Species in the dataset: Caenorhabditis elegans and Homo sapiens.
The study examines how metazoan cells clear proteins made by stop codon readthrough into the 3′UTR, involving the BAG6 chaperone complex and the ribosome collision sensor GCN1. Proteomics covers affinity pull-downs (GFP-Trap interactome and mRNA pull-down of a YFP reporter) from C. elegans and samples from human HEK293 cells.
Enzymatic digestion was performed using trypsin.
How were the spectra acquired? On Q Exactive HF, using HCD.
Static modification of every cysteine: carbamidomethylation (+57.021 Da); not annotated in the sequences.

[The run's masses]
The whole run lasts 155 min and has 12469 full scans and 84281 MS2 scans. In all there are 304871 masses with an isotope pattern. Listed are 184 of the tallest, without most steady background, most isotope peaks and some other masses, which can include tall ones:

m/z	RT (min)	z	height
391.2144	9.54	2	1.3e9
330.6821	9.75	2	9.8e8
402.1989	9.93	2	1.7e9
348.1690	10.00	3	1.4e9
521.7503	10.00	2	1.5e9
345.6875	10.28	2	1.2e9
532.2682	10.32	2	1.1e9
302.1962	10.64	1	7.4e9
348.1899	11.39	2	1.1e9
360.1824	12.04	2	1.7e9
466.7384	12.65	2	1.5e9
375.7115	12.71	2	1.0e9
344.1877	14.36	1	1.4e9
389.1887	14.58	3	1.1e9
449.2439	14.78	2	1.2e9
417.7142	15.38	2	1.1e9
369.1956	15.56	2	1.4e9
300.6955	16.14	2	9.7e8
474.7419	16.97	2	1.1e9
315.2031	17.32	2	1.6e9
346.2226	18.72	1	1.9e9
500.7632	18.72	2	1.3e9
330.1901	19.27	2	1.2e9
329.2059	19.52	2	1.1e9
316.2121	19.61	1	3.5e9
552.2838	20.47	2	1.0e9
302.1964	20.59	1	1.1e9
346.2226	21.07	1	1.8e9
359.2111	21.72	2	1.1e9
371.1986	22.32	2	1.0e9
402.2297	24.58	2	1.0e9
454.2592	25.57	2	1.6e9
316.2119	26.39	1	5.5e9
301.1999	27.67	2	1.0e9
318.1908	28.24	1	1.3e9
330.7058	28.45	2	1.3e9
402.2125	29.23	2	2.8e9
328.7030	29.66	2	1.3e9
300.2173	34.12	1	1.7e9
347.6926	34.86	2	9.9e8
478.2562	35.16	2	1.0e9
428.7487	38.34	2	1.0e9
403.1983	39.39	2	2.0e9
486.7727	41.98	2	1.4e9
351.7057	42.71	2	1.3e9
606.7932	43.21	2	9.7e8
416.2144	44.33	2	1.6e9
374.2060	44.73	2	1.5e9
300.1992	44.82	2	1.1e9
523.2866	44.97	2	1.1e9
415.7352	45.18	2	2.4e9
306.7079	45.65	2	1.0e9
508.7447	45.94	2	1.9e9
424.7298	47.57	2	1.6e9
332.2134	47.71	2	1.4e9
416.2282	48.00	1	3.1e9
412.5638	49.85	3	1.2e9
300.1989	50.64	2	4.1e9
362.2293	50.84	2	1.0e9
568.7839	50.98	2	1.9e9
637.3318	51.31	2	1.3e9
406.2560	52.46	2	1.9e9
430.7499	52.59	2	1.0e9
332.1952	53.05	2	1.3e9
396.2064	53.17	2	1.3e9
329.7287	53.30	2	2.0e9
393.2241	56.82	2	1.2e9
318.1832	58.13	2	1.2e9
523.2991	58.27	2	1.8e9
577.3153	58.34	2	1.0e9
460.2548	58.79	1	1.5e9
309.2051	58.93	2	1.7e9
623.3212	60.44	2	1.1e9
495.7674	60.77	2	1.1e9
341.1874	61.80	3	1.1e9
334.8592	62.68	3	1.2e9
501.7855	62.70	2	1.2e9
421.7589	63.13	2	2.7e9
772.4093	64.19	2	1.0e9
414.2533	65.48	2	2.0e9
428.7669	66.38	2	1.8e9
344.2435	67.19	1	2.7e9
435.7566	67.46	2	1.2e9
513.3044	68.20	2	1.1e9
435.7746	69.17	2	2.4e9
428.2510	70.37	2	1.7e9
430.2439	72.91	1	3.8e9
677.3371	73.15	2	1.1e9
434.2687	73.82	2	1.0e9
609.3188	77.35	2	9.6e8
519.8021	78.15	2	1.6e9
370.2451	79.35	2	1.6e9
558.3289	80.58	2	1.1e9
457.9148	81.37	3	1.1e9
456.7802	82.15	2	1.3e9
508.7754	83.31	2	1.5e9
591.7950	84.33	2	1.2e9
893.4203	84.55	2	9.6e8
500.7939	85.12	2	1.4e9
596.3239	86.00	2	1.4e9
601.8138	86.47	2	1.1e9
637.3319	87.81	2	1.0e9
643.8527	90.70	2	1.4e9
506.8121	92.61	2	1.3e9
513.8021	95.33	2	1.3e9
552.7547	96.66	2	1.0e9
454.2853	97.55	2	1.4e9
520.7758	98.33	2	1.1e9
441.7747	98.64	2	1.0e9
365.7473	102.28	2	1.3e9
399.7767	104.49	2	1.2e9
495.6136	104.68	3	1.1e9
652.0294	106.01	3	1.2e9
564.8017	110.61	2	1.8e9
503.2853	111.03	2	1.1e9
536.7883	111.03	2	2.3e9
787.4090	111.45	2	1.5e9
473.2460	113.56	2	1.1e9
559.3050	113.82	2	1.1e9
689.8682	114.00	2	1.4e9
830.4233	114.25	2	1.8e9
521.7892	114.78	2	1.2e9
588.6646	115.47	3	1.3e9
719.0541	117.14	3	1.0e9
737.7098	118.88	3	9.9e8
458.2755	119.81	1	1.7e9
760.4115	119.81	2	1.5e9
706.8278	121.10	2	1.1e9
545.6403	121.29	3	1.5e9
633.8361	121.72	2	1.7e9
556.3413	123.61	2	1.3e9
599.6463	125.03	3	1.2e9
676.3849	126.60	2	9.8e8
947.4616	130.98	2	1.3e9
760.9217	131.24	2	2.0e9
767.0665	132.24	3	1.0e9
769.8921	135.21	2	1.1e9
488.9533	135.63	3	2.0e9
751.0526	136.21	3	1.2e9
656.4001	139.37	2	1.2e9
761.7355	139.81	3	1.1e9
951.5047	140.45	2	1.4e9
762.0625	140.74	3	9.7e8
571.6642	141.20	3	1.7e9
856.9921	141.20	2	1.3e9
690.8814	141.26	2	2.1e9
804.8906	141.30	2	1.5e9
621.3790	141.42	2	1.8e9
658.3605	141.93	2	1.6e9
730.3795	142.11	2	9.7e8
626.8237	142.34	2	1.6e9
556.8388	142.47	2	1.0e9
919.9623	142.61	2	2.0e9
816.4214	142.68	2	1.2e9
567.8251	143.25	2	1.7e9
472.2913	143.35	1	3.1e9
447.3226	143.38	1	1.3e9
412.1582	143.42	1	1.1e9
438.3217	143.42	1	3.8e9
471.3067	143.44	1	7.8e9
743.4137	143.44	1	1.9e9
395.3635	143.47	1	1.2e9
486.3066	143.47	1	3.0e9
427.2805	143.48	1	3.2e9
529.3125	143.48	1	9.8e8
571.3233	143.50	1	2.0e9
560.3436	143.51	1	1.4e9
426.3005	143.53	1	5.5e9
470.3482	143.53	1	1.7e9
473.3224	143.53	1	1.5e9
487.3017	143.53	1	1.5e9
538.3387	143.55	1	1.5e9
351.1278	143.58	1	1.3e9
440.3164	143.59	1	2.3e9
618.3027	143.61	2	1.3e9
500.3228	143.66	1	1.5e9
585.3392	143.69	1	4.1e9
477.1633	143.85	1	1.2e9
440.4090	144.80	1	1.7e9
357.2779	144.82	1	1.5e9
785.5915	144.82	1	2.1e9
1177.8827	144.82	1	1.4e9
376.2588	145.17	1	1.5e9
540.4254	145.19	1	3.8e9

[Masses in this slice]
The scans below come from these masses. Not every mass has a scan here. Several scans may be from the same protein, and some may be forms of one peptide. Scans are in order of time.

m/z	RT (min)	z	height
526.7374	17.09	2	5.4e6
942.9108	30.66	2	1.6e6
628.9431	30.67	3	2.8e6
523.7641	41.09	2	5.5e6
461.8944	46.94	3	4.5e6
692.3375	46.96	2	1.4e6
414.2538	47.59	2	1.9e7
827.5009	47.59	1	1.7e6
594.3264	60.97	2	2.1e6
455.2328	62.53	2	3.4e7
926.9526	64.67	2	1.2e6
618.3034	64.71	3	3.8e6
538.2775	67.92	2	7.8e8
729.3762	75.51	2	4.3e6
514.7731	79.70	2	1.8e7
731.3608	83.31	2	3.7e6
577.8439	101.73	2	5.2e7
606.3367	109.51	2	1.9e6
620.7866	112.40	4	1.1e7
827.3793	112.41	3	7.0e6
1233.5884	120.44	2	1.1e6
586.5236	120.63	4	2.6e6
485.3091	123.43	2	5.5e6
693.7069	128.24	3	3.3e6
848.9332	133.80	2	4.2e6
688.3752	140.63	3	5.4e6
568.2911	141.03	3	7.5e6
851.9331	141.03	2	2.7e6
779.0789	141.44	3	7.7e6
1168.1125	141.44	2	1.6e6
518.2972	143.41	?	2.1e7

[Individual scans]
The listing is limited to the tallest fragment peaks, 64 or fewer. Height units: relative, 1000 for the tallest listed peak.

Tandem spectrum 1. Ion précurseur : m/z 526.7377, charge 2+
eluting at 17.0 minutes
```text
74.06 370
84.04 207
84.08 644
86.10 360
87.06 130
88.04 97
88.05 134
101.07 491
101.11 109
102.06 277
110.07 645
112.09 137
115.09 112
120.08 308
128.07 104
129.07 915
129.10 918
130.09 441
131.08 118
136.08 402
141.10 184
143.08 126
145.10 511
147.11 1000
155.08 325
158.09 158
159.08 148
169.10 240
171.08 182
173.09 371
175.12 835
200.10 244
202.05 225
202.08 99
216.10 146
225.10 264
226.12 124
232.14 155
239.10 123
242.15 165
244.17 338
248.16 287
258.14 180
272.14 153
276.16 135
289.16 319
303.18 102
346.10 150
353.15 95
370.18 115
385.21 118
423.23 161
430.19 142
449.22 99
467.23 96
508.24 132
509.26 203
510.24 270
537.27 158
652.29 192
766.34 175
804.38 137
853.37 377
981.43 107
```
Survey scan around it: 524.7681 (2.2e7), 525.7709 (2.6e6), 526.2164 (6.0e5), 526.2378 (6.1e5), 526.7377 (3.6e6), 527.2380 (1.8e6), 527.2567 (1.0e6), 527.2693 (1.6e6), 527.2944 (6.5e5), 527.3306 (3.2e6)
Matched peaks: 84.04 (E-H2O immonium), 84.08 (K-NH3 immonium), 87.06 (N immonium), 88.04 (D immonium), 101.07 (a2+), 101.11 (K immonium), 102.06 (E immonium), 120.08 (F immonium), 129.07 (b2+), 129.10 (y1-H2O+), 130.09 (y1-NH3+), 147.11 (y1+), 200.10 (b3+), 216.10 (GAS internal), 258.14 (y2-H2O+), 276.16 (y2+), 423.23 (y3+), 537.27 (y4+), 652.29 (y5+), 766.34 (y6+), 853.37 (y7+), 981.43 (y9+)
Call: AGASNDNFEK, probability 99%
Source protein: long-chain-fatty-acid--CoA ligase (acs-17, Q18660)

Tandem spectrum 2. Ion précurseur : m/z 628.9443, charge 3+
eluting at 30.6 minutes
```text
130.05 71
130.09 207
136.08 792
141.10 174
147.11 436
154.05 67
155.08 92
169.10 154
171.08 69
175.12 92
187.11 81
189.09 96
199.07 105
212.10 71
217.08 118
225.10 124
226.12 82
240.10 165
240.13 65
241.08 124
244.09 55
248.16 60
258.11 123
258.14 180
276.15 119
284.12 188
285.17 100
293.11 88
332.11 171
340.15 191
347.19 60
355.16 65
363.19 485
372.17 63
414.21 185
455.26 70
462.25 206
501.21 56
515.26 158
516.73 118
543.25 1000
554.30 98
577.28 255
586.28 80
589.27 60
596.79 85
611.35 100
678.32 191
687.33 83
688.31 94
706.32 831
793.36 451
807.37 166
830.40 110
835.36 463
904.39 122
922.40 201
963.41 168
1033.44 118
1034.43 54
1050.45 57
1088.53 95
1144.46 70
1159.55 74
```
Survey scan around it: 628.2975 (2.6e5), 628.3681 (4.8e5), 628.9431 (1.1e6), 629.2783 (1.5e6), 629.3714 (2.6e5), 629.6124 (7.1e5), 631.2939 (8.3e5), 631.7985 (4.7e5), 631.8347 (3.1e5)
Matched peaks: 130.09 (y1-NH3+), 136.08 (Y immonium), 147.11 (y1+), 169.10 (VS-H2O internal), 187.11 (VS internal), 189.09 (ES-CO internal), 199.07 (ES-H2O internal), 217.08 (ES internal), 240.10 (QE-H2O internal), 258.11 (QE internal), 258.14 (y2-H2O+), 276.15 (y2+), 285.17 (b2+), 293.11 (EY internal), 332.11 (SED internal), 363.19 (y3+), 414.21 (b3+), 462.25 (y4+), 515.26 (a4+), 516.73 (y9-H2O++), 543.25 (b4+), 577.28 (y5+), 678.32 (a5+), 688.31 (b5-H2O+), 706.32 (b5+), 793.36 (y7+), 807.37 (a6+), 835.36 (b6+), 904.39 (y8-H2O+), 922.40 (y8+), 963.41 (b7+), 1033.44 (y9-NH3+), 1050.45 (y9+)
Call: RQEEYEQESEDVSEK, probability 99%
Source protein: Protein CDV3 homolog (CELE_F42A10.5, Q20310)

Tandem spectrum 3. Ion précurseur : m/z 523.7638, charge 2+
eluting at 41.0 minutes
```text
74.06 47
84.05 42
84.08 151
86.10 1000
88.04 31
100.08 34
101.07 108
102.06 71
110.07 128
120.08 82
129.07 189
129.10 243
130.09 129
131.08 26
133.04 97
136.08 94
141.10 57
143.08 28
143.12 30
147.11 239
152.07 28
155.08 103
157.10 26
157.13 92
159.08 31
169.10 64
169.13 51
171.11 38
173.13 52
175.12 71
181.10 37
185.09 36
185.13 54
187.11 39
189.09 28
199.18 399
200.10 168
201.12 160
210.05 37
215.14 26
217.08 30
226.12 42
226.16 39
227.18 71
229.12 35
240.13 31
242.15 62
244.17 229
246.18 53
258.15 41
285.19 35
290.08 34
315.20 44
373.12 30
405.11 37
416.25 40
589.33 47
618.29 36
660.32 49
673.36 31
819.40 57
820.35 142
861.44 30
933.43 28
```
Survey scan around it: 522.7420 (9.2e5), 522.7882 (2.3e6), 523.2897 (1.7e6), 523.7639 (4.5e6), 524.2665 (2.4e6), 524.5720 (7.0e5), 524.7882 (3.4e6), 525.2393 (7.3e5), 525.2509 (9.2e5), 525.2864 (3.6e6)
Matched peaks: 74.06 (T immonium), 84.05 (E-H2O immonium), 84.08 (K-NH3 immonium), 86.10 (L/I immonium), 88.04 (D immonium), 102.06 (E immonium), 129.10 (y1-H2O+), 130.09 (y1-NH3+), 133.04 (C(cam) immonium), 141.10 (AP-CO internal), 147.11 (y1+), 169.10 (AP internal), 189.09 (DT-CO internal), 199.18 (a2+), 217.08 (DT internal), 226.16 (y2-H2O+), 227.18 (b2+), 244.17 (y2+), 290.08 (CE internal), 315.20 (y3+), 405.11 (CED internal), 416.25 (y4+), 660.32 (y6+), 820.35 (y7+), 933.43 (y8+)
Call: LLCEDTAPK, probability 99%
Source protein: Nucleolar protein 6 (nol-6, Q95XY4)

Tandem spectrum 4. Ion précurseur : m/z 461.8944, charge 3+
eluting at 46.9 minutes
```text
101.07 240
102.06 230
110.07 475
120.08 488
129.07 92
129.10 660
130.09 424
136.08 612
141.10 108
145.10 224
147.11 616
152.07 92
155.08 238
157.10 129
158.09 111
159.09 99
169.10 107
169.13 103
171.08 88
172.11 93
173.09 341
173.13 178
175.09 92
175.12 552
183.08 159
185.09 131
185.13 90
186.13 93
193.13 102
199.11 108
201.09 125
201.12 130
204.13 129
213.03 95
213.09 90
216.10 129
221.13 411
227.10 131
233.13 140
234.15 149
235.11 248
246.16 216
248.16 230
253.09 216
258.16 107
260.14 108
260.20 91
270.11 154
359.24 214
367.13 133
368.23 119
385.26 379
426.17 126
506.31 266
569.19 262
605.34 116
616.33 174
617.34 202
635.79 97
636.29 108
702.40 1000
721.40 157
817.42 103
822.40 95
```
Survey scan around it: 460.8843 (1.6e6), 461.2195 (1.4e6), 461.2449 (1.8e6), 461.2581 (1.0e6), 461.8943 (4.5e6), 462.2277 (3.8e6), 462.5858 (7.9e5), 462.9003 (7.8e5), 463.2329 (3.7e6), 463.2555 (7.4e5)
Matched peaks: 110.07 (H immonium), 136.08 (Y immonium), 158.09 (y1-NH3+), 173.13 (a2+), 175.12 (y1+), 193.13 (y3++), 201.12 (b2+), 270.11 (DPG internal), 367.13 (DNH internal), 368.23 (y3-NH3+), 385.26 (y3+), 605.34 (y5+), 635.79 (y11++), 636.29 (y11++ 13C), 702.40 (y6+), 817.42 (y7+)
Call: ISDNHDPGYPIR, probability 99%
Source protein: L-2-hydroxyglutarate dehydrogenase, mitochondrial (Y45G12B.3, Q9N4Z0)

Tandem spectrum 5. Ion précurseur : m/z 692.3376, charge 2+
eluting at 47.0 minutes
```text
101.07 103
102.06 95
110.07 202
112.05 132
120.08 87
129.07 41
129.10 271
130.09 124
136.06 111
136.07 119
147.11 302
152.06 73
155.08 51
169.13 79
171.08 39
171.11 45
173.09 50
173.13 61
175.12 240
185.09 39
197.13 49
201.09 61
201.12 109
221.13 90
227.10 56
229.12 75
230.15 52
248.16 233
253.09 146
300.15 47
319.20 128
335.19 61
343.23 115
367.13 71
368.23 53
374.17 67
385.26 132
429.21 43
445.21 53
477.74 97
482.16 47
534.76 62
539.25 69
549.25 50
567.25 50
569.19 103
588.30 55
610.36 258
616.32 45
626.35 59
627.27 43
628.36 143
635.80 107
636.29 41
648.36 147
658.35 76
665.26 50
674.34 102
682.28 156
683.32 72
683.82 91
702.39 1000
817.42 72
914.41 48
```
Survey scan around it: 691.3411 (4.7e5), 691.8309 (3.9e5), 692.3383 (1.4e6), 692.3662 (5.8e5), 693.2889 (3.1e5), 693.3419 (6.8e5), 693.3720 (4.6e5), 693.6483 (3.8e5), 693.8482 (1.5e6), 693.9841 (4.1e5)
Same neutral mass as scan 4, at another charge and at about the same time. Recurring here: that scan's b2+, y1+, y3+, y6+, y7+ and y11++.
Matched peaks: 110.07 (H immonium), 136.07 (Y immonium), 173.13 (a2+), 175.12 (y1+), 201.12 (b2+), 367.13 (DNH internal), 368.23 (y3-NH3+), 385.26 (y3+), 477.74 (y8++), 482.16 (DNHD internal), 534.76 (y9++), 539.25 (a5+), 567.25 (b5+), 627.27 (y11-NH3++), 635.80 (y11++), 665.26 (b6-NH3+), 682.28 (b6+), 683.82 (p-NH3++), 702.39 (y6+), 817.42 (y7+)
Call: ISDNHDPGYPIR, probability 99%
Source protein: L-2-hydroxyglutarate dehydrogenase, mitochondrial (Y45G12B.3, Q9N4Z0)

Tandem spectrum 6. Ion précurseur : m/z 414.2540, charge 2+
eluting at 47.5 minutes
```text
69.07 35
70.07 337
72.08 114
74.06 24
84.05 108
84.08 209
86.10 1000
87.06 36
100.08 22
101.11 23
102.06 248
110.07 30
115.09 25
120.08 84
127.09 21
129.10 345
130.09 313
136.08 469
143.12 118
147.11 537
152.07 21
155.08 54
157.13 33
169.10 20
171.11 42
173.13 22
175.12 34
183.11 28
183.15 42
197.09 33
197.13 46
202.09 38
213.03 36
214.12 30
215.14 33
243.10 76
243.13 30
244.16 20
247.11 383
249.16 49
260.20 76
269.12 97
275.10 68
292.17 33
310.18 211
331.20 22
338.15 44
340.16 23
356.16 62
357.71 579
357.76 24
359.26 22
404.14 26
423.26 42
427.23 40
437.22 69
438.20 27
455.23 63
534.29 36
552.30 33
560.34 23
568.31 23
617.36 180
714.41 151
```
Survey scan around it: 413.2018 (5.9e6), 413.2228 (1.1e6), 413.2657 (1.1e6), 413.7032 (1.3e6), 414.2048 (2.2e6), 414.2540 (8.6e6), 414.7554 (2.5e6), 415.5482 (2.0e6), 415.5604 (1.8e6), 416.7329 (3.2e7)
Matched peaks: 70.07 (P immonium), 72.08 (V immonium), 84.08 (K-NH3 immonium), 86.10 (L/I immonium), 87.06 (N immonium), 101.11 (K immonium), 127.09 (PG-CO internal), 129.10 (y1-H2O+), 130.09 (y1-NH3+), 147.11 (y1+), 155.08 (PG internal), 183.15 (a2+), 215.14 (y4-NH3++), 260.20 (y2+), 269.12 (PGN internal), 356.16 (PGNS internal), 357.71 (y7++), 359.26 (y3+), 455.23 (PGNSV internal), 560.34 (y5+), 568.31 (b6+), 617.36 (y6+), 714.41 (y7+)
Call: IPGNSVLK, probability 99%
Source protein: peptidylprolyl isomerase (fkb-1, Q20107)

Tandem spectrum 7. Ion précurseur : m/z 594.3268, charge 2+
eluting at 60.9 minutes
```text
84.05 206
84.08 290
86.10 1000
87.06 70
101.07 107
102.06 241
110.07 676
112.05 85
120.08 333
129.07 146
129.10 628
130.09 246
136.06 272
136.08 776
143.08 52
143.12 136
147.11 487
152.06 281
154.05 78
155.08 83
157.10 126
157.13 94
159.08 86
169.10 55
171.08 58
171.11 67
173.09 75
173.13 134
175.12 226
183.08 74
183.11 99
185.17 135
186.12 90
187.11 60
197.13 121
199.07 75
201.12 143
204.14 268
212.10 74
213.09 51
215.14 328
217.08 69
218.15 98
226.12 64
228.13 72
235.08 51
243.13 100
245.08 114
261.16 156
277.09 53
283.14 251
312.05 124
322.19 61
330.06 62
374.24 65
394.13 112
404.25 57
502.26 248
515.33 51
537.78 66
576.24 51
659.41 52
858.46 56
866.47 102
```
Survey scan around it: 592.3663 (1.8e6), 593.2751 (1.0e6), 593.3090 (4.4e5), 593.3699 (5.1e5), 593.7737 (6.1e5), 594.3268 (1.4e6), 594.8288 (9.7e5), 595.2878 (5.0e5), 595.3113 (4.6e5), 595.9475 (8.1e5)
Matched peaks: 84.05 (E-H2O immonium), 84.08 (K-NH3 immonium), 86.10 (L/I immonium), 102.06 (E immonium), 110.07 (H immonium), 129.10 (y1-H2O+), 130.09 (y1-NH3+), 136.08 (Y immonium), 147.11 (y1+), 157.13 (a2+), 186.12 (y2-H2O+), 187.11 (y2-NH3+), 204.14 (y2+), 322.19 (b3+), 404.25 (y4+), 502.26 (y9++), 537.78 (y10++), 866.47 (y8+)
Call: LAHGEYISLGK, probability 99%
Source protein: long-chain-fatty-acid--CoA ligase (acs-17, Q18660)

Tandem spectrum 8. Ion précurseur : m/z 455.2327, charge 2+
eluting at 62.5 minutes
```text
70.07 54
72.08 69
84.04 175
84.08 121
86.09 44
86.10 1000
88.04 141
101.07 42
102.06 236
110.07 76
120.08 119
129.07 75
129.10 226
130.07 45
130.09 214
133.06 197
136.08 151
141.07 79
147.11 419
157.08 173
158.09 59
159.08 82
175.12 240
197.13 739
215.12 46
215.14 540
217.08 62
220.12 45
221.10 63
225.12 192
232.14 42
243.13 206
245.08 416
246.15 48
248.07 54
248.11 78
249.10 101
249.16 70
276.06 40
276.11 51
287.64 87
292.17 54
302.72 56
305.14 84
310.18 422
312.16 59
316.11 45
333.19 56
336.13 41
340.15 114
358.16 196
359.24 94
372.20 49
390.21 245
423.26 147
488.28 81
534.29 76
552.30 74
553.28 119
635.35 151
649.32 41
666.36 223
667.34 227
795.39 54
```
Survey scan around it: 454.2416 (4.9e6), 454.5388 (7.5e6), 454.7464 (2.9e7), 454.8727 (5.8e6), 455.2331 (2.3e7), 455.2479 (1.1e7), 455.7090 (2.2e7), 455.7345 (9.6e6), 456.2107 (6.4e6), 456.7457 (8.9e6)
Matched peaks: 84.04 (E-H2O immonium), 84.08 (K-NH3 immonium), 86.10 (L/I immonium), 88.04 (D immonium), 102.06 (a1+), 129.10 (y1-H2O+), 130.09 (y1-NH3+), 136.08 (Y immonium), 147.11 (y1+), 215.14 (a2+), 217.08 (DE-CO internal), 225.12 (b2-H2O+), 243.13 (b2+), 245.08 (DE internal), 292.17 (y2-H2O+), 310.18 (y2+), 340.15 (b3-H2O+), 358.16 (b3+), 423.26 (y3+), 534.29 (y4-H2O+), 552.30 (y4+), 649.32 (y5-H2O+), 667.34 (y5+)
Call: ELDELYK, probability 80%; or none of these, probability 20%
Source protein: long-chain-fatty-acid--CoA ligase (acs-17, Q18660), if the peptide is right

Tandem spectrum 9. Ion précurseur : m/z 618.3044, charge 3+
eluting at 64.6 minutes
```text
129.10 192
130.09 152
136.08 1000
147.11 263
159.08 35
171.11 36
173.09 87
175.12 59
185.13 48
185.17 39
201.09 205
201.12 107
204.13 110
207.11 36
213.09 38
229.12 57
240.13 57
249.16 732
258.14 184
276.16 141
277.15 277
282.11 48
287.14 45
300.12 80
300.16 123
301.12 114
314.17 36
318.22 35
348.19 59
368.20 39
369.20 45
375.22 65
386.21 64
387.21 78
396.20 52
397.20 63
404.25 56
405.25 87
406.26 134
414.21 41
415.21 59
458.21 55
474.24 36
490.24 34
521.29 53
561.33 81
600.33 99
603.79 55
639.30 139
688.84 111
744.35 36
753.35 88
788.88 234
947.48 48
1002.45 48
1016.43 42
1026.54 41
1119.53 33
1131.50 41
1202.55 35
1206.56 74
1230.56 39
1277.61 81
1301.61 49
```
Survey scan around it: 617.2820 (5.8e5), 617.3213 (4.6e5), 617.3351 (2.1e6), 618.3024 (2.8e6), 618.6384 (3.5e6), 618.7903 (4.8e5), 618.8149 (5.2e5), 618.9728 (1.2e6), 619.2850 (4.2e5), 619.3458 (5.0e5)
Matched peaks: 129.10 (y1-H2O+), 130.09 (y1-NH3+), 136.08 (Y immonium), 147.11 (y1+), 159.08 (AS internal), 171.11 (VA internal), 173.09 (AE-CO internal), 185.13 (LA internal), 201.09 (AE internal), 201.12 (EV-CO internal), 229.12 (EV internal), 249.16 (a2+), 258.14 (y2-H2O+), 276.16 (y2+), 277.15 (b2+), 300.16 (AEV internal), 314.17 (LAE internal), 348.19 (b3+), 375.22 (y3+), 474.24 (y8++), 561.33 (y5+), 603.79 (y11++), 639.30 (y12++), 688.84 (y13++), 744.35 (y14-H2O++), 753.35 (y14++), 788.88 (y15++), 947.48 (y8+), 1119.53 (y10+), 1206.56 (y11+), 1277.61 (y12+)
Call: YLAEVASGDDRN(deam)SVVEK, probability 98%
Source protein: 14-3-3-like protein 2 (ftt-2, Q20655)

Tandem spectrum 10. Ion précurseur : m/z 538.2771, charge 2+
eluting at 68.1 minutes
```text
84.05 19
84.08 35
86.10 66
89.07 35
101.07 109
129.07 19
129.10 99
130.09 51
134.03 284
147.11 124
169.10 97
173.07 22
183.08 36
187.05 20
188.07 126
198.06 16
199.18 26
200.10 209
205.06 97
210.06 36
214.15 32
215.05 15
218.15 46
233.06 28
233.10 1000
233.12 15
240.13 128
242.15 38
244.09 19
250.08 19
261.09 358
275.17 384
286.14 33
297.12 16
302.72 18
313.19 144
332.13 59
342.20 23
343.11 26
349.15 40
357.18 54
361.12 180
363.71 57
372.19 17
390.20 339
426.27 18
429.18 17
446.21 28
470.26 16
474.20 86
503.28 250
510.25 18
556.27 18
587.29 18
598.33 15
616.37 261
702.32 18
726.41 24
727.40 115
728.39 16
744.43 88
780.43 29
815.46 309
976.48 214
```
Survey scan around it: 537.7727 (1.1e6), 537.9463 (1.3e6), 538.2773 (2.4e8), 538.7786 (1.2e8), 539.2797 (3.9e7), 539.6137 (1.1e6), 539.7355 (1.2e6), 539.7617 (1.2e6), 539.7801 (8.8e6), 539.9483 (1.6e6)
Matched peaks: 84.05 (Q-NH3 immonium), 84.08 (K-NH3 immonium), 86.10 (L/I immonium), 101.07 (Q immonium), 129.10 (y1-H2O+), 130.09 (y1-NH3+), 147.11 (y1+), 214.15 (IQ-CO internal), 218.15 (y2+), 233.10 (a2+), 242.15 (IQ internal), 244.09 (QD internal), 261.09 (b2+), 286.14 (DGL internal), 313.19 (AIQ internal), 332.13 (b3+), 357.18 (IQD internal), 363.71 (y7-H2O++), 503.28 (y5+), 726.41 (y7-H2O+), 727.40 (y7-NH3+), 744.43 (y7+), 815.46 (y8+)
Call: (ac)-M(ox)AAIQDGLAK, probability 30%; or (ac)-M(ox)AAQIDGLAK, probability 25%; or none of these, probability 45%
The order of two neighbouring residues is in doubt.
Source protein: Secretogranin-3 (SCG3, Q8WXD2, Homo sapiens), if the peptide is right

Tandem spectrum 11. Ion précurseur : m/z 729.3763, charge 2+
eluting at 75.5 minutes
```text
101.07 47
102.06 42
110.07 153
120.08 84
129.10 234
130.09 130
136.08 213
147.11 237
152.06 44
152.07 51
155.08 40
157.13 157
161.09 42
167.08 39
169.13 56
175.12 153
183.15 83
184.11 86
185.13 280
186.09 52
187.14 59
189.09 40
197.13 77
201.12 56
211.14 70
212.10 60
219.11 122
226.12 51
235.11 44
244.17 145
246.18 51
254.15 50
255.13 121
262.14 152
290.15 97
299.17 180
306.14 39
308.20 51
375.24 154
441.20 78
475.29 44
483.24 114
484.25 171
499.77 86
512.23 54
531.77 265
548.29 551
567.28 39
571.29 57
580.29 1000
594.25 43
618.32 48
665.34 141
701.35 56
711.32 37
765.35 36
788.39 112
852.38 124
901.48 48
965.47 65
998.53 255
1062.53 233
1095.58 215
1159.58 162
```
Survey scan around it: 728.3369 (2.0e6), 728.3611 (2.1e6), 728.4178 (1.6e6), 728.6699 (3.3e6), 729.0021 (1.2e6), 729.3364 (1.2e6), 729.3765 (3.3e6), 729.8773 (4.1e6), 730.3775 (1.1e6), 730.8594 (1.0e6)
Matched peaks: 101.07 (Q immonium), 157.13 (a2+), 175.12 (y1+), 185.13 (b2+), 299.17 (b3+), 308.20 (PPL internal), 375.24 (y3+), 483.24 (y8++), 499.77 (y9-CH4SO++), 531.77 (y9++), 548.29 (y10-CH4SO++), 571.29 (y10-H2O++), 580.29 (y10++), 618.32 (y5+), 765.35 (y6+), 788.39 (y7-CH4SO+), 852.38 (y7+), 901.48 (y8-CH4SO+), 965.47 (y8+), 998.53 (y9-CH4SO+), 1062.53 (y9+), 1095.58 (y10-CH4SO+), 1159.58 (y10+)
Call: LANPPLSM(ox)QDISR, probability 99%
Source protein: vesicle-fusing ATPase (vps-4, Q9BL83)

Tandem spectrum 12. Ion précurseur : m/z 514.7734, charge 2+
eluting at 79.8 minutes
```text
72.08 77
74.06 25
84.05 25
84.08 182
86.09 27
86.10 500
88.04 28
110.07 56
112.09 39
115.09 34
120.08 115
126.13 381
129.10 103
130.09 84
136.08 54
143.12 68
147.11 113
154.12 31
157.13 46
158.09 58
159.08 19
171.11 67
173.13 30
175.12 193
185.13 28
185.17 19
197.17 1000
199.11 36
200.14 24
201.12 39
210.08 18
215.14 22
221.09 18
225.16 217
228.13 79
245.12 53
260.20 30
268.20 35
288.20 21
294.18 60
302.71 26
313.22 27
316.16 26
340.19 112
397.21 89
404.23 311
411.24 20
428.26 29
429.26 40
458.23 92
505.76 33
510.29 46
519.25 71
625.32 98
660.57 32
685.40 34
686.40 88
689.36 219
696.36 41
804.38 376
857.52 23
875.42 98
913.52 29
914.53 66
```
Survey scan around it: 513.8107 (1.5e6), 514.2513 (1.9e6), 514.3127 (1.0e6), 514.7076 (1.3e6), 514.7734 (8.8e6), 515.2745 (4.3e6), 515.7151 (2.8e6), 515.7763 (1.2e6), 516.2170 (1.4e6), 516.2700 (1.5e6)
Matched peaks: -
Call: unidentified

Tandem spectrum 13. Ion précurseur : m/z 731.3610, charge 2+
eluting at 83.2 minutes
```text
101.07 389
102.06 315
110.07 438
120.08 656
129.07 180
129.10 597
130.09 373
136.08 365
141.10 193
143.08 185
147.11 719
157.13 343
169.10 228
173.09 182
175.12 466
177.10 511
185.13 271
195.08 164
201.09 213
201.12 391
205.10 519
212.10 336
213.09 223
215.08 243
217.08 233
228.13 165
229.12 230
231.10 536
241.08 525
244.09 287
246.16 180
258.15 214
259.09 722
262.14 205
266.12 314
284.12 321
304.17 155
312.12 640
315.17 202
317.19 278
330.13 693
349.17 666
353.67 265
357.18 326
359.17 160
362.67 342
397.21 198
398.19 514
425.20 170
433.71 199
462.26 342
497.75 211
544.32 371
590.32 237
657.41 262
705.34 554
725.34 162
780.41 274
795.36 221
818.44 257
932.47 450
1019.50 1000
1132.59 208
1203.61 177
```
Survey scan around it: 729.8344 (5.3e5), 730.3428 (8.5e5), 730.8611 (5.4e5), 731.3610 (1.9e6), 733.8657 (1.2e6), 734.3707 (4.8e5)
Matched peaks: 101.07 (Q immonium), 102.06 (a1+), 129.10 (y1-H2O+), 130.09 (y1-NH3+), 147.11 (y1+), 157.13 (AL-CO internal), 173.09 (EA-CO internal), 185.13 (AL internal), 201.09 (EA internal), 201.12 (LS internal), 228.13 (NI internal), 229.12 (ID internal), 231.10 (a2+), 241.08 (b2-H2O+), 244.09 (DQ internal), 259.09 (b2+), 262.14 (y2+), 312.12 (b3-H2O+), 315.17 (LSN internal), 330.13 (b3+), 349.17 (y3+), 357.18 (IDQ internal), 425.20 (b4-H2O+), 462.26 (y4+), 590.32 (y5+), 705.34 (y6+), 818.44 (y7+), 932.47 (y8+), 1019.50 (y9+), 1132.59 (y10+), 1203.61 (y11+)
Call: EEALSNIDQISDK, probability 99%
Source protein: DRBM domain-containing protein (rde-4, G5EBF5)

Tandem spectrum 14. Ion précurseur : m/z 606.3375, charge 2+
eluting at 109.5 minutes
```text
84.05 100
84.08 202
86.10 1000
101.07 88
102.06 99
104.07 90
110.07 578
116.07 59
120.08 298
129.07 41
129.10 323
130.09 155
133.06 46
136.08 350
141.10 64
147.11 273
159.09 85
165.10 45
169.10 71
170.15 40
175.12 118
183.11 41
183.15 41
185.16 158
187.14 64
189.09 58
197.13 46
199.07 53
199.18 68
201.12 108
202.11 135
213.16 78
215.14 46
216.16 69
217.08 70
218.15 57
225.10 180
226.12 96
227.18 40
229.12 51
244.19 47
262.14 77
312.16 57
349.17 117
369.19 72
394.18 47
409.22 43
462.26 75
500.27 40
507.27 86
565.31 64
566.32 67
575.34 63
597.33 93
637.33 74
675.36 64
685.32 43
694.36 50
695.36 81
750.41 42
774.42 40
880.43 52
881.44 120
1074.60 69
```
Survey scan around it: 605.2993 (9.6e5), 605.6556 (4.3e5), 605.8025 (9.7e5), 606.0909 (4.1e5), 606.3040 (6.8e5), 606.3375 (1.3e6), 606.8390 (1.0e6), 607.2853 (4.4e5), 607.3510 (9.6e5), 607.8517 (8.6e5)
Matched peaks: 84.08 (K-NH3 immonium), 86.10 (L/I immonium), 110.07 (H immonium), 129.10 (y1-H2O+), 130.09 (y1-NH3+), 147.11 (y1+), 225.10 (b2+), 262.14 (y2+), 349.17 (y3+), 409.22 (b4+), 462.26 (y4+), 575.34 (y5+), 597.33 (p-H2O++), 637.33 (b6+), 750.41 (b7+), 1074.60 (y10+)
Call: HSALIDILSDK, probability 99%
Source protein: DRBM domain-containing protein (rde-4, G5EBF5)

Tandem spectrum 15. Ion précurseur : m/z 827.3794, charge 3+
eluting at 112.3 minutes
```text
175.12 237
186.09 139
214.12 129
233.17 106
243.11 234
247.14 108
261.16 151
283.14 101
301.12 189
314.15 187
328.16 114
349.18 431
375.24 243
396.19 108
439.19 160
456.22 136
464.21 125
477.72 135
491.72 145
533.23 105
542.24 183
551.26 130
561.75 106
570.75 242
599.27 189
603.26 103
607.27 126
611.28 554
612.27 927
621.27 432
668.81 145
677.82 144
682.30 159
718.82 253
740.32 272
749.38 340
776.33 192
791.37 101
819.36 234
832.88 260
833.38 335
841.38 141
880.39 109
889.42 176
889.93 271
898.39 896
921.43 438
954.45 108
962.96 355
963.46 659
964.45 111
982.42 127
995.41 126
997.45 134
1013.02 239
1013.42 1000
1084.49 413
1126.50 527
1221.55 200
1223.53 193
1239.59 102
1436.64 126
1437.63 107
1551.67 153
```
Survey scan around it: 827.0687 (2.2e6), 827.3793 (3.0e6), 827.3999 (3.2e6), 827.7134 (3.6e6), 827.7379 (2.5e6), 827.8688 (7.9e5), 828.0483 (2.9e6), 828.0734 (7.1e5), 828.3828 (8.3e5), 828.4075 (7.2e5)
Matched peaks: 175.12 (y1+), 301.12 (b3+), 349.18 (y3+), 396.19 (b4-H2O+), 464.21 (y4+), 491.72 (b8++), 533.23 (b9-H2O++), 542.24 (b9++), 551.26 (b5+), 561.75 (b10-H2O++), 570.75 (b10++), 611.28 (y5+), 612.27 (b11-H2O++), 621.27 (b11++), 668.81 (b12-H2O++), 677.82 (b12++), 682.30 (b6+), 740.32 (y6+), 791.37 (a7+), 819.36 (b7+), 898.39 (y8+), 982.42 (b8+), 995.41 (y9-H2O+), 1013.42 (y9+), 1126.50 (y10+), 1223.53 (b11-H2O+), 1239.59 (y11+)
Call: GDQLHMHYTGTLLDGTEFDSSR, probability 99%
Source protein: peptidylprolyl isomerase (fkb-1, Q20107)
Apparently also in the isolation window: AAANQVFLLDSGAHYGDGTTDVTR (3+), giving 214.12 (b3+), 328.16 (b4+), 375.24 (y3+), 456.22 (b5+), 749.38 (y7+), 921.43 (y9+), 1084.49 (y10+), 1221.55 (y11+), 1436.64 (y14+), 1551.67 (y15+)

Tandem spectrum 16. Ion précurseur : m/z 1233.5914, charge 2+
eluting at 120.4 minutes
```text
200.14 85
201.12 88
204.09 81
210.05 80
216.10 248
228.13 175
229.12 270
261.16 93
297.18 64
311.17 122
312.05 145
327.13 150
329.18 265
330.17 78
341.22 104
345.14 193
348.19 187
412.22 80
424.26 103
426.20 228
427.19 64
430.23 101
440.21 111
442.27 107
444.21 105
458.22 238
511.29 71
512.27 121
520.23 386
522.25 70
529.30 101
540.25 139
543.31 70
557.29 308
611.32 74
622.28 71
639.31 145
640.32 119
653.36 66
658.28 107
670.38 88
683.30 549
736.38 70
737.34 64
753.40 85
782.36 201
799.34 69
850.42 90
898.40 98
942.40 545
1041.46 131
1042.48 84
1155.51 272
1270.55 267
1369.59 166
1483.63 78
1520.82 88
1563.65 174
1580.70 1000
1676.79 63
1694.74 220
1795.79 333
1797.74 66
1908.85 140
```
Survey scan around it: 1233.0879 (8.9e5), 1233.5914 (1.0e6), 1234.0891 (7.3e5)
Matched peaks: 200.14 (NL-CO internal), 201.12 (a2+), 216.10 (TN internal), 228.13 (NL internal), 229.12 (b2+), 261.16 (y2+), 311.17 (PNV internal), 327.13 (ETN-H2O internal), 329.18 (TNL internal), 330.17 (b3+), 341.22 (NLL internal), 345.14 (ETN internal), 348.19 (y3+), 426.20 (b4-H2O+), 427.19 (b4-NH3+), 442.27 (TNLL internal), 444.21 (b4+), 458.22 (ETNL internal), 520.23 (y5+), 529.30 (a5+), 557.29 (b5+), 639.31 (PNVDNV internal), 653.36 (b6-NH3+), 670.38 (b6+), 683.30 (y6+), 782.36 (y7+), 898.40 (y16++), 942.40 (y8+), 1041.46 (y9+), 1155.51 (y10+), 1270.55 (y11+), 1483.63 (y13+), 1563.65 (y14-NH3+), 1580.70 (y14+), 1694.74 (y15+), 1795.79 (y16+), 1908.85 (y17+)
Call: VETNLLTNPNVDNVCVYGDSNK picked at isotope +1, probability 99%
Source protein: long-chain-fatty-acid--CoA ligase (acs-17, Q18660)

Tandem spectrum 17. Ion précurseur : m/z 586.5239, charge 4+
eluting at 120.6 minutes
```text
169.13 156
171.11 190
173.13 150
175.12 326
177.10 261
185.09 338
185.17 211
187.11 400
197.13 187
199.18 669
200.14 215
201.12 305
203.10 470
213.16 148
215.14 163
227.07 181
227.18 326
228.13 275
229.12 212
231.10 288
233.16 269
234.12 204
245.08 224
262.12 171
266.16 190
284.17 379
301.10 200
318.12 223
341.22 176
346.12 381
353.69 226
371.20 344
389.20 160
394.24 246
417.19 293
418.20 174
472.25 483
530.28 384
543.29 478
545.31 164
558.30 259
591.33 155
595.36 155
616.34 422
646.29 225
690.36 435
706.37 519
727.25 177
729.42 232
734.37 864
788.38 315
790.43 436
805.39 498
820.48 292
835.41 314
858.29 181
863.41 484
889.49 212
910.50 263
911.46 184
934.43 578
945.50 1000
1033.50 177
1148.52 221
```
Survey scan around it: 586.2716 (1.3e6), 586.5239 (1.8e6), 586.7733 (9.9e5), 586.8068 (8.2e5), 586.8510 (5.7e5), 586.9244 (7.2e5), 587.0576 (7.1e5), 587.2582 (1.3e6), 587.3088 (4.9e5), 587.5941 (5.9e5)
Matched peaks: 177.10 (y3-H2O++), 266.16 (y2-H2O+), 284.17 (y2+), 346.12 (TED internal), 371.20 (y3+), 472.25 (y4+), 543.29 (y5+), 646.29 (b11-NH3++), 690.36 (y6+), 805.39 (y7+), 934.43 (y8+), 1033.50 (y9+), 1148.52 (y10+)
Call: CRVIGFETTEDVEDFATSHK picked at isotope +2, probability 90%
Source protein: Peptidase S1 domain-containing protein (try-14, Q9GPA1)

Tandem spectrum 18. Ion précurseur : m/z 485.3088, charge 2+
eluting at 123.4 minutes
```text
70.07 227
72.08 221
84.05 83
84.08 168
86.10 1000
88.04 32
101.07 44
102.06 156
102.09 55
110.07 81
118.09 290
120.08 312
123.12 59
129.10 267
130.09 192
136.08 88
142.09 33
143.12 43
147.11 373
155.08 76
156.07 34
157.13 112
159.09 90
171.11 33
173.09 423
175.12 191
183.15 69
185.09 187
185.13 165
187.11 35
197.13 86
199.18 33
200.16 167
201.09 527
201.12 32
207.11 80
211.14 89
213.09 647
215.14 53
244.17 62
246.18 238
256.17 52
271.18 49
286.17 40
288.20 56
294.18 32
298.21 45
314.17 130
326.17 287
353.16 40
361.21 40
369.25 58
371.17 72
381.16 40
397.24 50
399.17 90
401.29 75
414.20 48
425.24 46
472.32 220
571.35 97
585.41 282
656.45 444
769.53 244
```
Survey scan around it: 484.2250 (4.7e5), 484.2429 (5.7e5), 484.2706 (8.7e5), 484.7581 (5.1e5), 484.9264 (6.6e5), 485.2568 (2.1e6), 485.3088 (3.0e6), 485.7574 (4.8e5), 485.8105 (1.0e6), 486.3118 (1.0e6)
Matched peaks: 84.05 (E-H2O immonium), 86.10 (L/I immonium), 102.06 (E immonium), 173.09 (a2+), 175.12 (y1+), 201.09 (b2+), 271.18 (y2-NH3+), 288.20 (y2+), 298.21 (IAL internal), 314.17 (b3+), 369.25 (IALA internal), 401.29 (y3+), 472.32 (y4+), 585.41 (y5+), 656.45 (y6+), 769.53 (y7+)
Call: AEIALALIR, probability 99%
Source protein: E3 ubiquitin-protein ligase kcmf-1 (kcmf-1, P34664)

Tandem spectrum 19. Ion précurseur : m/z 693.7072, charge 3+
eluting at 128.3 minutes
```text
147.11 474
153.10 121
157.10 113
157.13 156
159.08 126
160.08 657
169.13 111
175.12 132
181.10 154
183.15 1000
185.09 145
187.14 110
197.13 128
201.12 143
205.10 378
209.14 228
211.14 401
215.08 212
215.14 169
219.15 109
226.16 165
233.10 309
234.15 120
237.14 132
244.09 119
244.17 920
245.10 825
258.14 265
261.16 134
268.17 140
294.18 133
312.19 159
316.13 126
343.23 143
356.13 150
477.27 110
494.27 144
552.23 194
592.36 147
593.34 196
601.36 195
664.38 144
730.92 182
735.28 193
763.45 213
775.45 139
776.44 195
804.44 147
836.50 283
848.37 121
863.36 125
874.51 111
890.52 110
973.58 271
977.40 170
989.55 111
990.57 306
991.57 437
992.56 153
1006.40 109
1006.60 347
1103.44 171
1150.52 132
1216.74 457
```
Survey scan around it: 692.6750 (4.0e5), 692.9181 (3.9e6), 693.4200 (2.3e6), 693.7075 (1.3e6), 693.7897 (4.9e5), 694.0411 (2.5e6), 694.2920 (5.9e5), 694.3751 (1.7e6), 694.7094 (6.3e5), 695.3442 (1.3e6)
Matched peaks: 147.11 (y1+), 205.10 (a2+), 215.08 (b2-H2O+), 226.16 (y2-H2O+), 233.10 (b2+), 244.17 (y2+), 258.14 (TGV internal), 268.17 (PLG internal), 316.13 (b3-H2O+), 343.23 (y3+), 730.92 (y14++), 836.50 (y8+), 863.36 (b8+), 1006.60 (y10+), 1216.74 (y12+)
Call: MTTGVEPM(ox)PLGIGLSHVVPK, probability 90%
Source protein: Small ribosomal subunit protein uS5m (mrps-5, Q93425)

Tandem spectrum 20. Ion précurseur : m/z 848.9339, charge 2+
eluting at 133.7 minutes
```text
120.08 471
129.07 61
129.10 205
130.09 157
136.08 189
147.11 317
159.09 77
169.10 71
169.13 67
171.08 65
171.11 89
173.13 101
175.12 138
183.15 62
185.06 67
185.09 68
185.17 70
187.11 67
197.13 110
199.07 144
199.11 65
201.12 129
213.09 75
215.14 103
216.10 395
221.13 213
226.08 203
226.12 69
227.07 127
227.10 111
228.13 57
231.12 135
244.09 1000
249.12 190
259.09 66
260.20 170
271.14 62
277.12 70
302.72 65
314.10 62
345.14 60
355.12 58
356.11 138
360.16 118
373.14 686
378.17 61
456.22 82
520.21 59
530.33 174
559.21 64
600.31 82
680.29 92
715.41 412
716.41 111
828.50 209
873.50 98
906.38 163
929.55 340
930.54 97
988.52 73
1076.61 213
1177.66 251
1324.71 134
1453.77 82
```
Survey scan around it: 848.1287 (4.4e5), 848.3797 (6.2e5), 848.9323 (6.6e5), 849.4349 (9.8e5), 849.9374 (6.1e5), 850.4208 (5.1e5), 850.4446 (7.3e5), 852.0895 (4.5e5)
Matched peaks: 120.08 (F immonium), 129.10 (y1-H2O+), 130.09 (y1-NH3+), 147.11 (y1+), 171.11 (LG internal), 197.13 (TL-H2O internal), 215.14 (TL internal), 216.10 (a2+), 221.13 (FT-CO internal), 226.08 (b2-H2O+), 227.07 (b2-NH3+), 244.09 (b2+), 249.12 (FT internal), 259.09 (EE internal), 260.20 (y2+), 271.14 (GNV internal), 277.12 (EF internal), 345.14 (a3+), 355.12 (b3-H2O+), 356.11 (b3-NH3+), 360.16 (EFT-H2O internal), 373.14 (b3+), 378.17 (EFT internal), 520.21 (b4+), 530.33 (y5+), 715.41 (y7+), 828.50 (y8+), 929.55 (y9+), 1076.61 (y10+), 1177.66 (y11+), 1324.71 (y12+), 1453.77 (y13+)
Call: NEEFTFTLGQGNVIK, probability 99%
Source protein: peptidylprolyl isomerase (fkb-1, Q20107)

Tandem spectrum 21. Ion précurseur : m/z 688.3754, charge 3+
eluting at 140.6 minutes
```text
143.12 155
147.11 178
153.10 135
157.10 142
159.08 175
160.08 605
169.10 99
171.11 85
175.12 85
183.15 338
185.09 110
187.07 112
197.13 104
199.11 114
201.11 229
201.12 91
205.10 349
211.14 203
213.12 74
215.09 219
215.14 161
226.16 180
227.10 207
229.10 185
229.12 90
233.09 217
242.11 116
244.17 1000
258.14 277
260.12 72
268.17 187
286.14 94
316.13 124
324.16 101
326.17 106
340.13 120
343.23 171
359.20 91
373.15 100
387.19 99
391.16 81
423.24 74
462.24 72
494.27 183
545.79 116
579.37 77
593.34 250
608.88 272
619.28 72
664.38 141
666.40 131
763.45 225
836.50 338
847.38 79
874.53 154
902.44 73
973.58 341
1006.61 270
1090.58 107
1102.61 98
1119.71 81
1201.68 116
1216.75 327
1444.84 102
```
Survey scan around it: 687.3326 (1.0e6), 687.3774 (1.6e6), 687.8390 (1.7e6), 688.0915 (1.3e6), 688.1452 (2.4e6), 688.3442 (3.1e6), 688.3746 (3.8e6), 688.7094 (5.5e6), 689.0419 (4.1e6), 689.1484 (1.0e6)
Against scan 19, this peptide measures about 16.00 Da lighter. Recurring here: scan 19's b2+, y1+, y2+, y3+, y8+, y10+ and y12+. Shifted by that mass: that scan's b8+ to 847.38.
Matched peaks: 147.11 (y1+), 205.10 (a2+), 215.09 (b2-H2O+), 226.16 (y2-H2O+), 233.09 (b2+), 242.11 (TTG-H2O internal), 244.17 (y2+), 258.14 (TGV internal), 260.12 (TTG internal), 268.17 (PLG internal), 286.14 (GVE internal), 316.13 (b3-H2O+), 324.16 (SHV internal), 326.17 (VEP internal), 343.23 (y3+), 359.20 (TTGV internal), 373.15 (b4-H2O+), 387.19 (TGVE internal), 391.16 (b4+), 423.24 (SHVV internal), 579.37 (y5+), 608.88 (y12++), 619.28 (b6+), 666.40 (y6+), 836.50 (y8+), 847.38 (b8+), 1006.61 (y10+), 1119.71 (y11+), 1216.75 (y12+), 1444.84 (y14+)
Call: MTTGVEPMPLGIGLSHVVPK, probability 99%
Source protein: Small ribosomal subunit protein uS5m (mrps-5, Q93425)

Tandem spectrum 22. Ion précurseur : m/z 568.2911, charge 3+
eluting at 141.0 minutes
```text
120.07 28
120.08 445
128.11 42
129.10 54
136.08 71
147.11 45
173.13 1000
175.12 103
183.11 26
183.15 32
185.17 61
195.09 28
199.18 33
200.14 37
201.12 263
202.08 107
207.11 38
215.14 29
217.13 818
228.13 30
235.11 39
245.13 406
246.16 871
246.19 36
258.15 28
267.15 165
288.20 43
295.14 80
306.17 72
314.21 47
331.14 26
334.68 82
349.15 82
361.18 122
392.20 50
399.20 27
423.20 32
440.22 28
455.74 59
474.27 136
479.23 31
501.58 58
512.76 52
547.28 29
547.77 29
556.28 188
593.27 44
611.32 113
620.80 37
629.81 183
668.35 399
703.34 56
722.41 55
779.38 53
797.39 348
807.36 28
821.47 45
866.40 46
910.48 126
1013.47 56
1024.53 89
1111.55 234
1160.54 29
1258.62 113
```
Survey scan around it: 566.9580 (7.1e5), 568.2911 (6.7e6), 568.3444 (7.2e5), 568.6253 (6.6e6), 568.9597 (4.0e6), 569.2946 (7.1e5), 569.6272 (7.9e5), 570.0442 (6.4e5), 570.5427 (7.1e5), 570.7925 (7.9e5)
Matched peaks: 120.08 (F immonium), 173.13 (a2+), 175.12 (y1+), 183.11 (b2-H2O+), 195.09 (GH internal), 200.14 (NL-CO internal), 201.12 (b2+), 202.08 (SN internal), 207.11 (FS-CO internal), 217.13 (PF-CO internal), 228.13 (NL internal), 235.11 (FS internal), 245.13 (PF internal), 246.16 (y2+), 267.15 (FF-CO internal), 295.14 (FF internal), 306.17 (y5++), 331.14 (FSN-H2O internal), 334.68 (y6++), 349.15 (FSN internal), 361.18 (y3+), 392.20 (PFF internal), 399.20 (y7++), 423.20 (GHLD internal), 455.74 (y8++), 474.27 (y4+), 479.23 (PFFS internal), 501.58 (y13+++), 512.76 (y9++), 547.28 (y10-H2O++), 547.77 (y10-NH3++), 556.28 (y10++), 593.27 (PFFSN internal), 611.32 (y5+), 620.80 (y11-H2O++), 629.81 (y11++), 668.35 (y6+), 703.34 (y12++), 779.38 (y7-H2O+), 797.39 (y7+), 910.48 (y8+), 1024.53 (y9+), 1111.55 (y10+), 1258.62 (y11+)
Call: SLPFFSNLEGHLDAR, probability 99%
Source protein: Small ribosomal subunit protein uS5m (mrps-5, Q93425)

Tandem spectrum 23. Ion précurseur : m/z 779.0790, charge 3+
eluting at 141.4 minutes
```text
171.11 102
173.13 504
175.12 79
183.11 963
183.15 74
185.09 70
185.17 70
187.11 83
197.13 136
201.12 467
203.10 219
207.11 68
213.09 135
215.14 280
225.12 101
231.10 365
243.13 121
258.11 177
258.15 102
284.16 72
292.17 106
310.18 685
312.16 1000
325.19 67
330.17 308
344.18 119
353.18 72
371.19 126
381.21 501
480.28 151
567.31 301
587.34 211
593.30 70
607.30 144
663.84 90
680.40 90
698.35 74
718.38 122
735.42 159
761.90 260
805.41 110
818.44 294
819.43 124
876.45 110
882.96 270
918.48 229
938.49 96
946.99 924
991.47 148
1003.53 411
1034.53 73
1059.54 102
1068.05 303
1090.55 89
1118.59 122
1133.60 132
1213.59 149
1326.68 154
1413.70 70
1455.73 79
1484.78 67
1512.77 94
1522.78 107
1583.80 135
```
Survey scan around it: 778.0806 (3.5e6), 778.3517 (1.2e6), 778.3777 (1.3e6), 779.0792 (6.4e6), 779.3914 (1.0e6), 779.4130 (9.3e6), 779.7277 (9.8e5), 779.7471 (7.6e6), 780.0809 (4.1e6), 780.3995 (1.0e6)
Matched peaks: 171.11 (LG internal), 173.13 (a2+), 183.11 (b2-H2O+), 187.11 (SV internal), 201.12 (b2+), 203.10 (TE-CO internal), 213.09 (TE-H2O internal), 215.14 (EL-CO internal), 225.12 (EL-H2O internal), 231.10 (TE internal), 243.13 (EL internal), 258.11 (GAE internal), 258.15 (SVA internal), 284.16 (y5++), 292.17 (y2-H2O+), 310.18 (y2+), 312.16 (b3-H2O+), 330.17 (b3+), 344.18 (TEL internal), 371.19 (ELGA internal), 381.21 (y3+), 480.28 (y4+), 567.31 (y5+), 680.40 (y6+), 718.38 (y12++), 761.90 (y13++), 818.44 (y14++), 876.45 (b16-NH3++), 882.96 (y15++), 918.48 (y16++), 946.99 (y17++), 1003.53 (y18++), 1059.54 (y19-NH3++), 1068.05 (y19++), 1118.59 (y20++), 1522.78 (y13+)
Call: VTELGAELSNEERNLLSVAYK, probability 99%
Source protein: 14-3-3-like protein 2 (ftt-2, Q20655)

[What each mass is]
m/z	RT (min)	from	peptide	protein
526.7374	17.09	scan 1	AGASNDNFEK	acs-17
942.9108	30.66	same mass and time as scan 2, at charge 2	RQEEYEQESEDVSEK	Protein CDV3 homolog (Q20310)
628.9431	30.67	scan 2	RQEEYEQESEDVSEK	Protein CDV3 homolog (Q20310)
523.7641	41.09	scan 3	LLCEDTAPK	nol-6
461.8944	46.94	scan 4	ISDNHDPGYPIR	Y45G12B.3
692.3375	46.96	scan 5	ISDNHDPGYPIR	Y45G12B.3
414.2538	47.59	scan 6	IPGNSVLK	fkb-1
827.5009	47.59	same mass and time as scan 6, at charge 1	IPGNSVLK	fkb-1
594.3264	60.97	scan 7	LAHGEYISLGK	acs-17
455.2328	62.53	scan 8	ELDELYK (uncertain)	acs-17, if the peptide is right
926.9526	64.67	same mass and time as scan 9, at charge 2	YLAEVASGDDRN(deam)SVVEK	ftt-2
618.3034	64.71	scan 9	YLAEVASGDDRN(deam)SVVEK	ftt-2
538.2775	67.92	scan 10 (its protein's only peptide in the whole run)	(ac)-M(ox)AAIQDGLAK (only a guess)	SCG3, if the peptide is right (rests on one peptide)
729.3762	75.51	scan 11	LANPPLSM(ox)QDISR	vps-4
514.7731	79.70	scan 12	no label	-
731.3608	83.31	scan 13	EEALSNIDQISDK	rde-4
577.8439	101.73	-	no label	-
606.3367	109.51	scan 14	HSALIDILSDK	rde-4
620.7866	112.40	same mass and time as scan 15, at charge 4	GDQLHMHYTGTLLDGTEFDSSR	fkb-1
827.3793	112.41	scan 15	GDQLHMHYTGTLLDGTEFDSSR	fkb-1
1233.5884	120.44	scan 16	VETNLLTNPNVDNVCVYGDSNK picked at isotope +1	acs-17
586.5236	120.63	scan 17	CRVIGFETTEDVEDFATSHK picked at isotope +2	try-14
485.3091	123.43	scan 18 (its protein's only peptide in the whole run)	AEIALALIR	kcmf-1 (rests on one peptide)
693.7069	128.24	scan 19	MTTGVEPM(ox)PLGIGLSHVVPK	mrps-5
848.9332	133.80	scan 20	NEEFTFTLGQGNVIK	fkb-1
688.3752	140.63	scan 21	MTTGVEPMPLGIGLSHVVPK	mrps-5
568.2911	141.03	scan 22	SLPFFSNLEGHLDAR	mrps-5
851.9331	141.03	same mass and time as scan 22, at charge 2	SLPFFSNLEGHLDAR	mrps-5
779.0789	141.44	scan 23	VTELGAELSNEERNLLSVAYK	ftt-2
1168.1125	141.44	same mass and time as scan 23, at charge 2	VTELGAELSNEERNLLSVAYK	ftt-2
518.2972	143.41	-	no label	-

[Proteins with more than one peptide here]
- Scans 1, 7 and 16: 3 peptides of long-chain-fatty-acid--CoA ligase (acs-17, Q18660). These scans cover residues 586-618 and 639-648 of its 718 residues. Scan 8 may belong here too.
- Scans 6, 15 and 20: 3 peptides of peptidylprolyl isomerase (fkb-1, Q20107). These scans cover residues 45-66, 69-83 and 117-124 of its 139 residues.
- Scans 9 and 23: 2 peptides of 14-3-3-like protein 2 (ftt-2, Q20655). These scans cover residues 31-51 and 130-146 of its 248 residues.
- Scans 13 and 14: 2 peptides of DRBM domain-containing protein (rde-4, G5EBF5). These scans cover residues 121-133 and 271-281 of its 385 residues.
- Scans 19, 21 and 22: 2 peptides of Small ribosomal subunit protein uS5m (mrps-5, Q93425). These scans cover residues 359-373 and 414-433 of its 436 residues.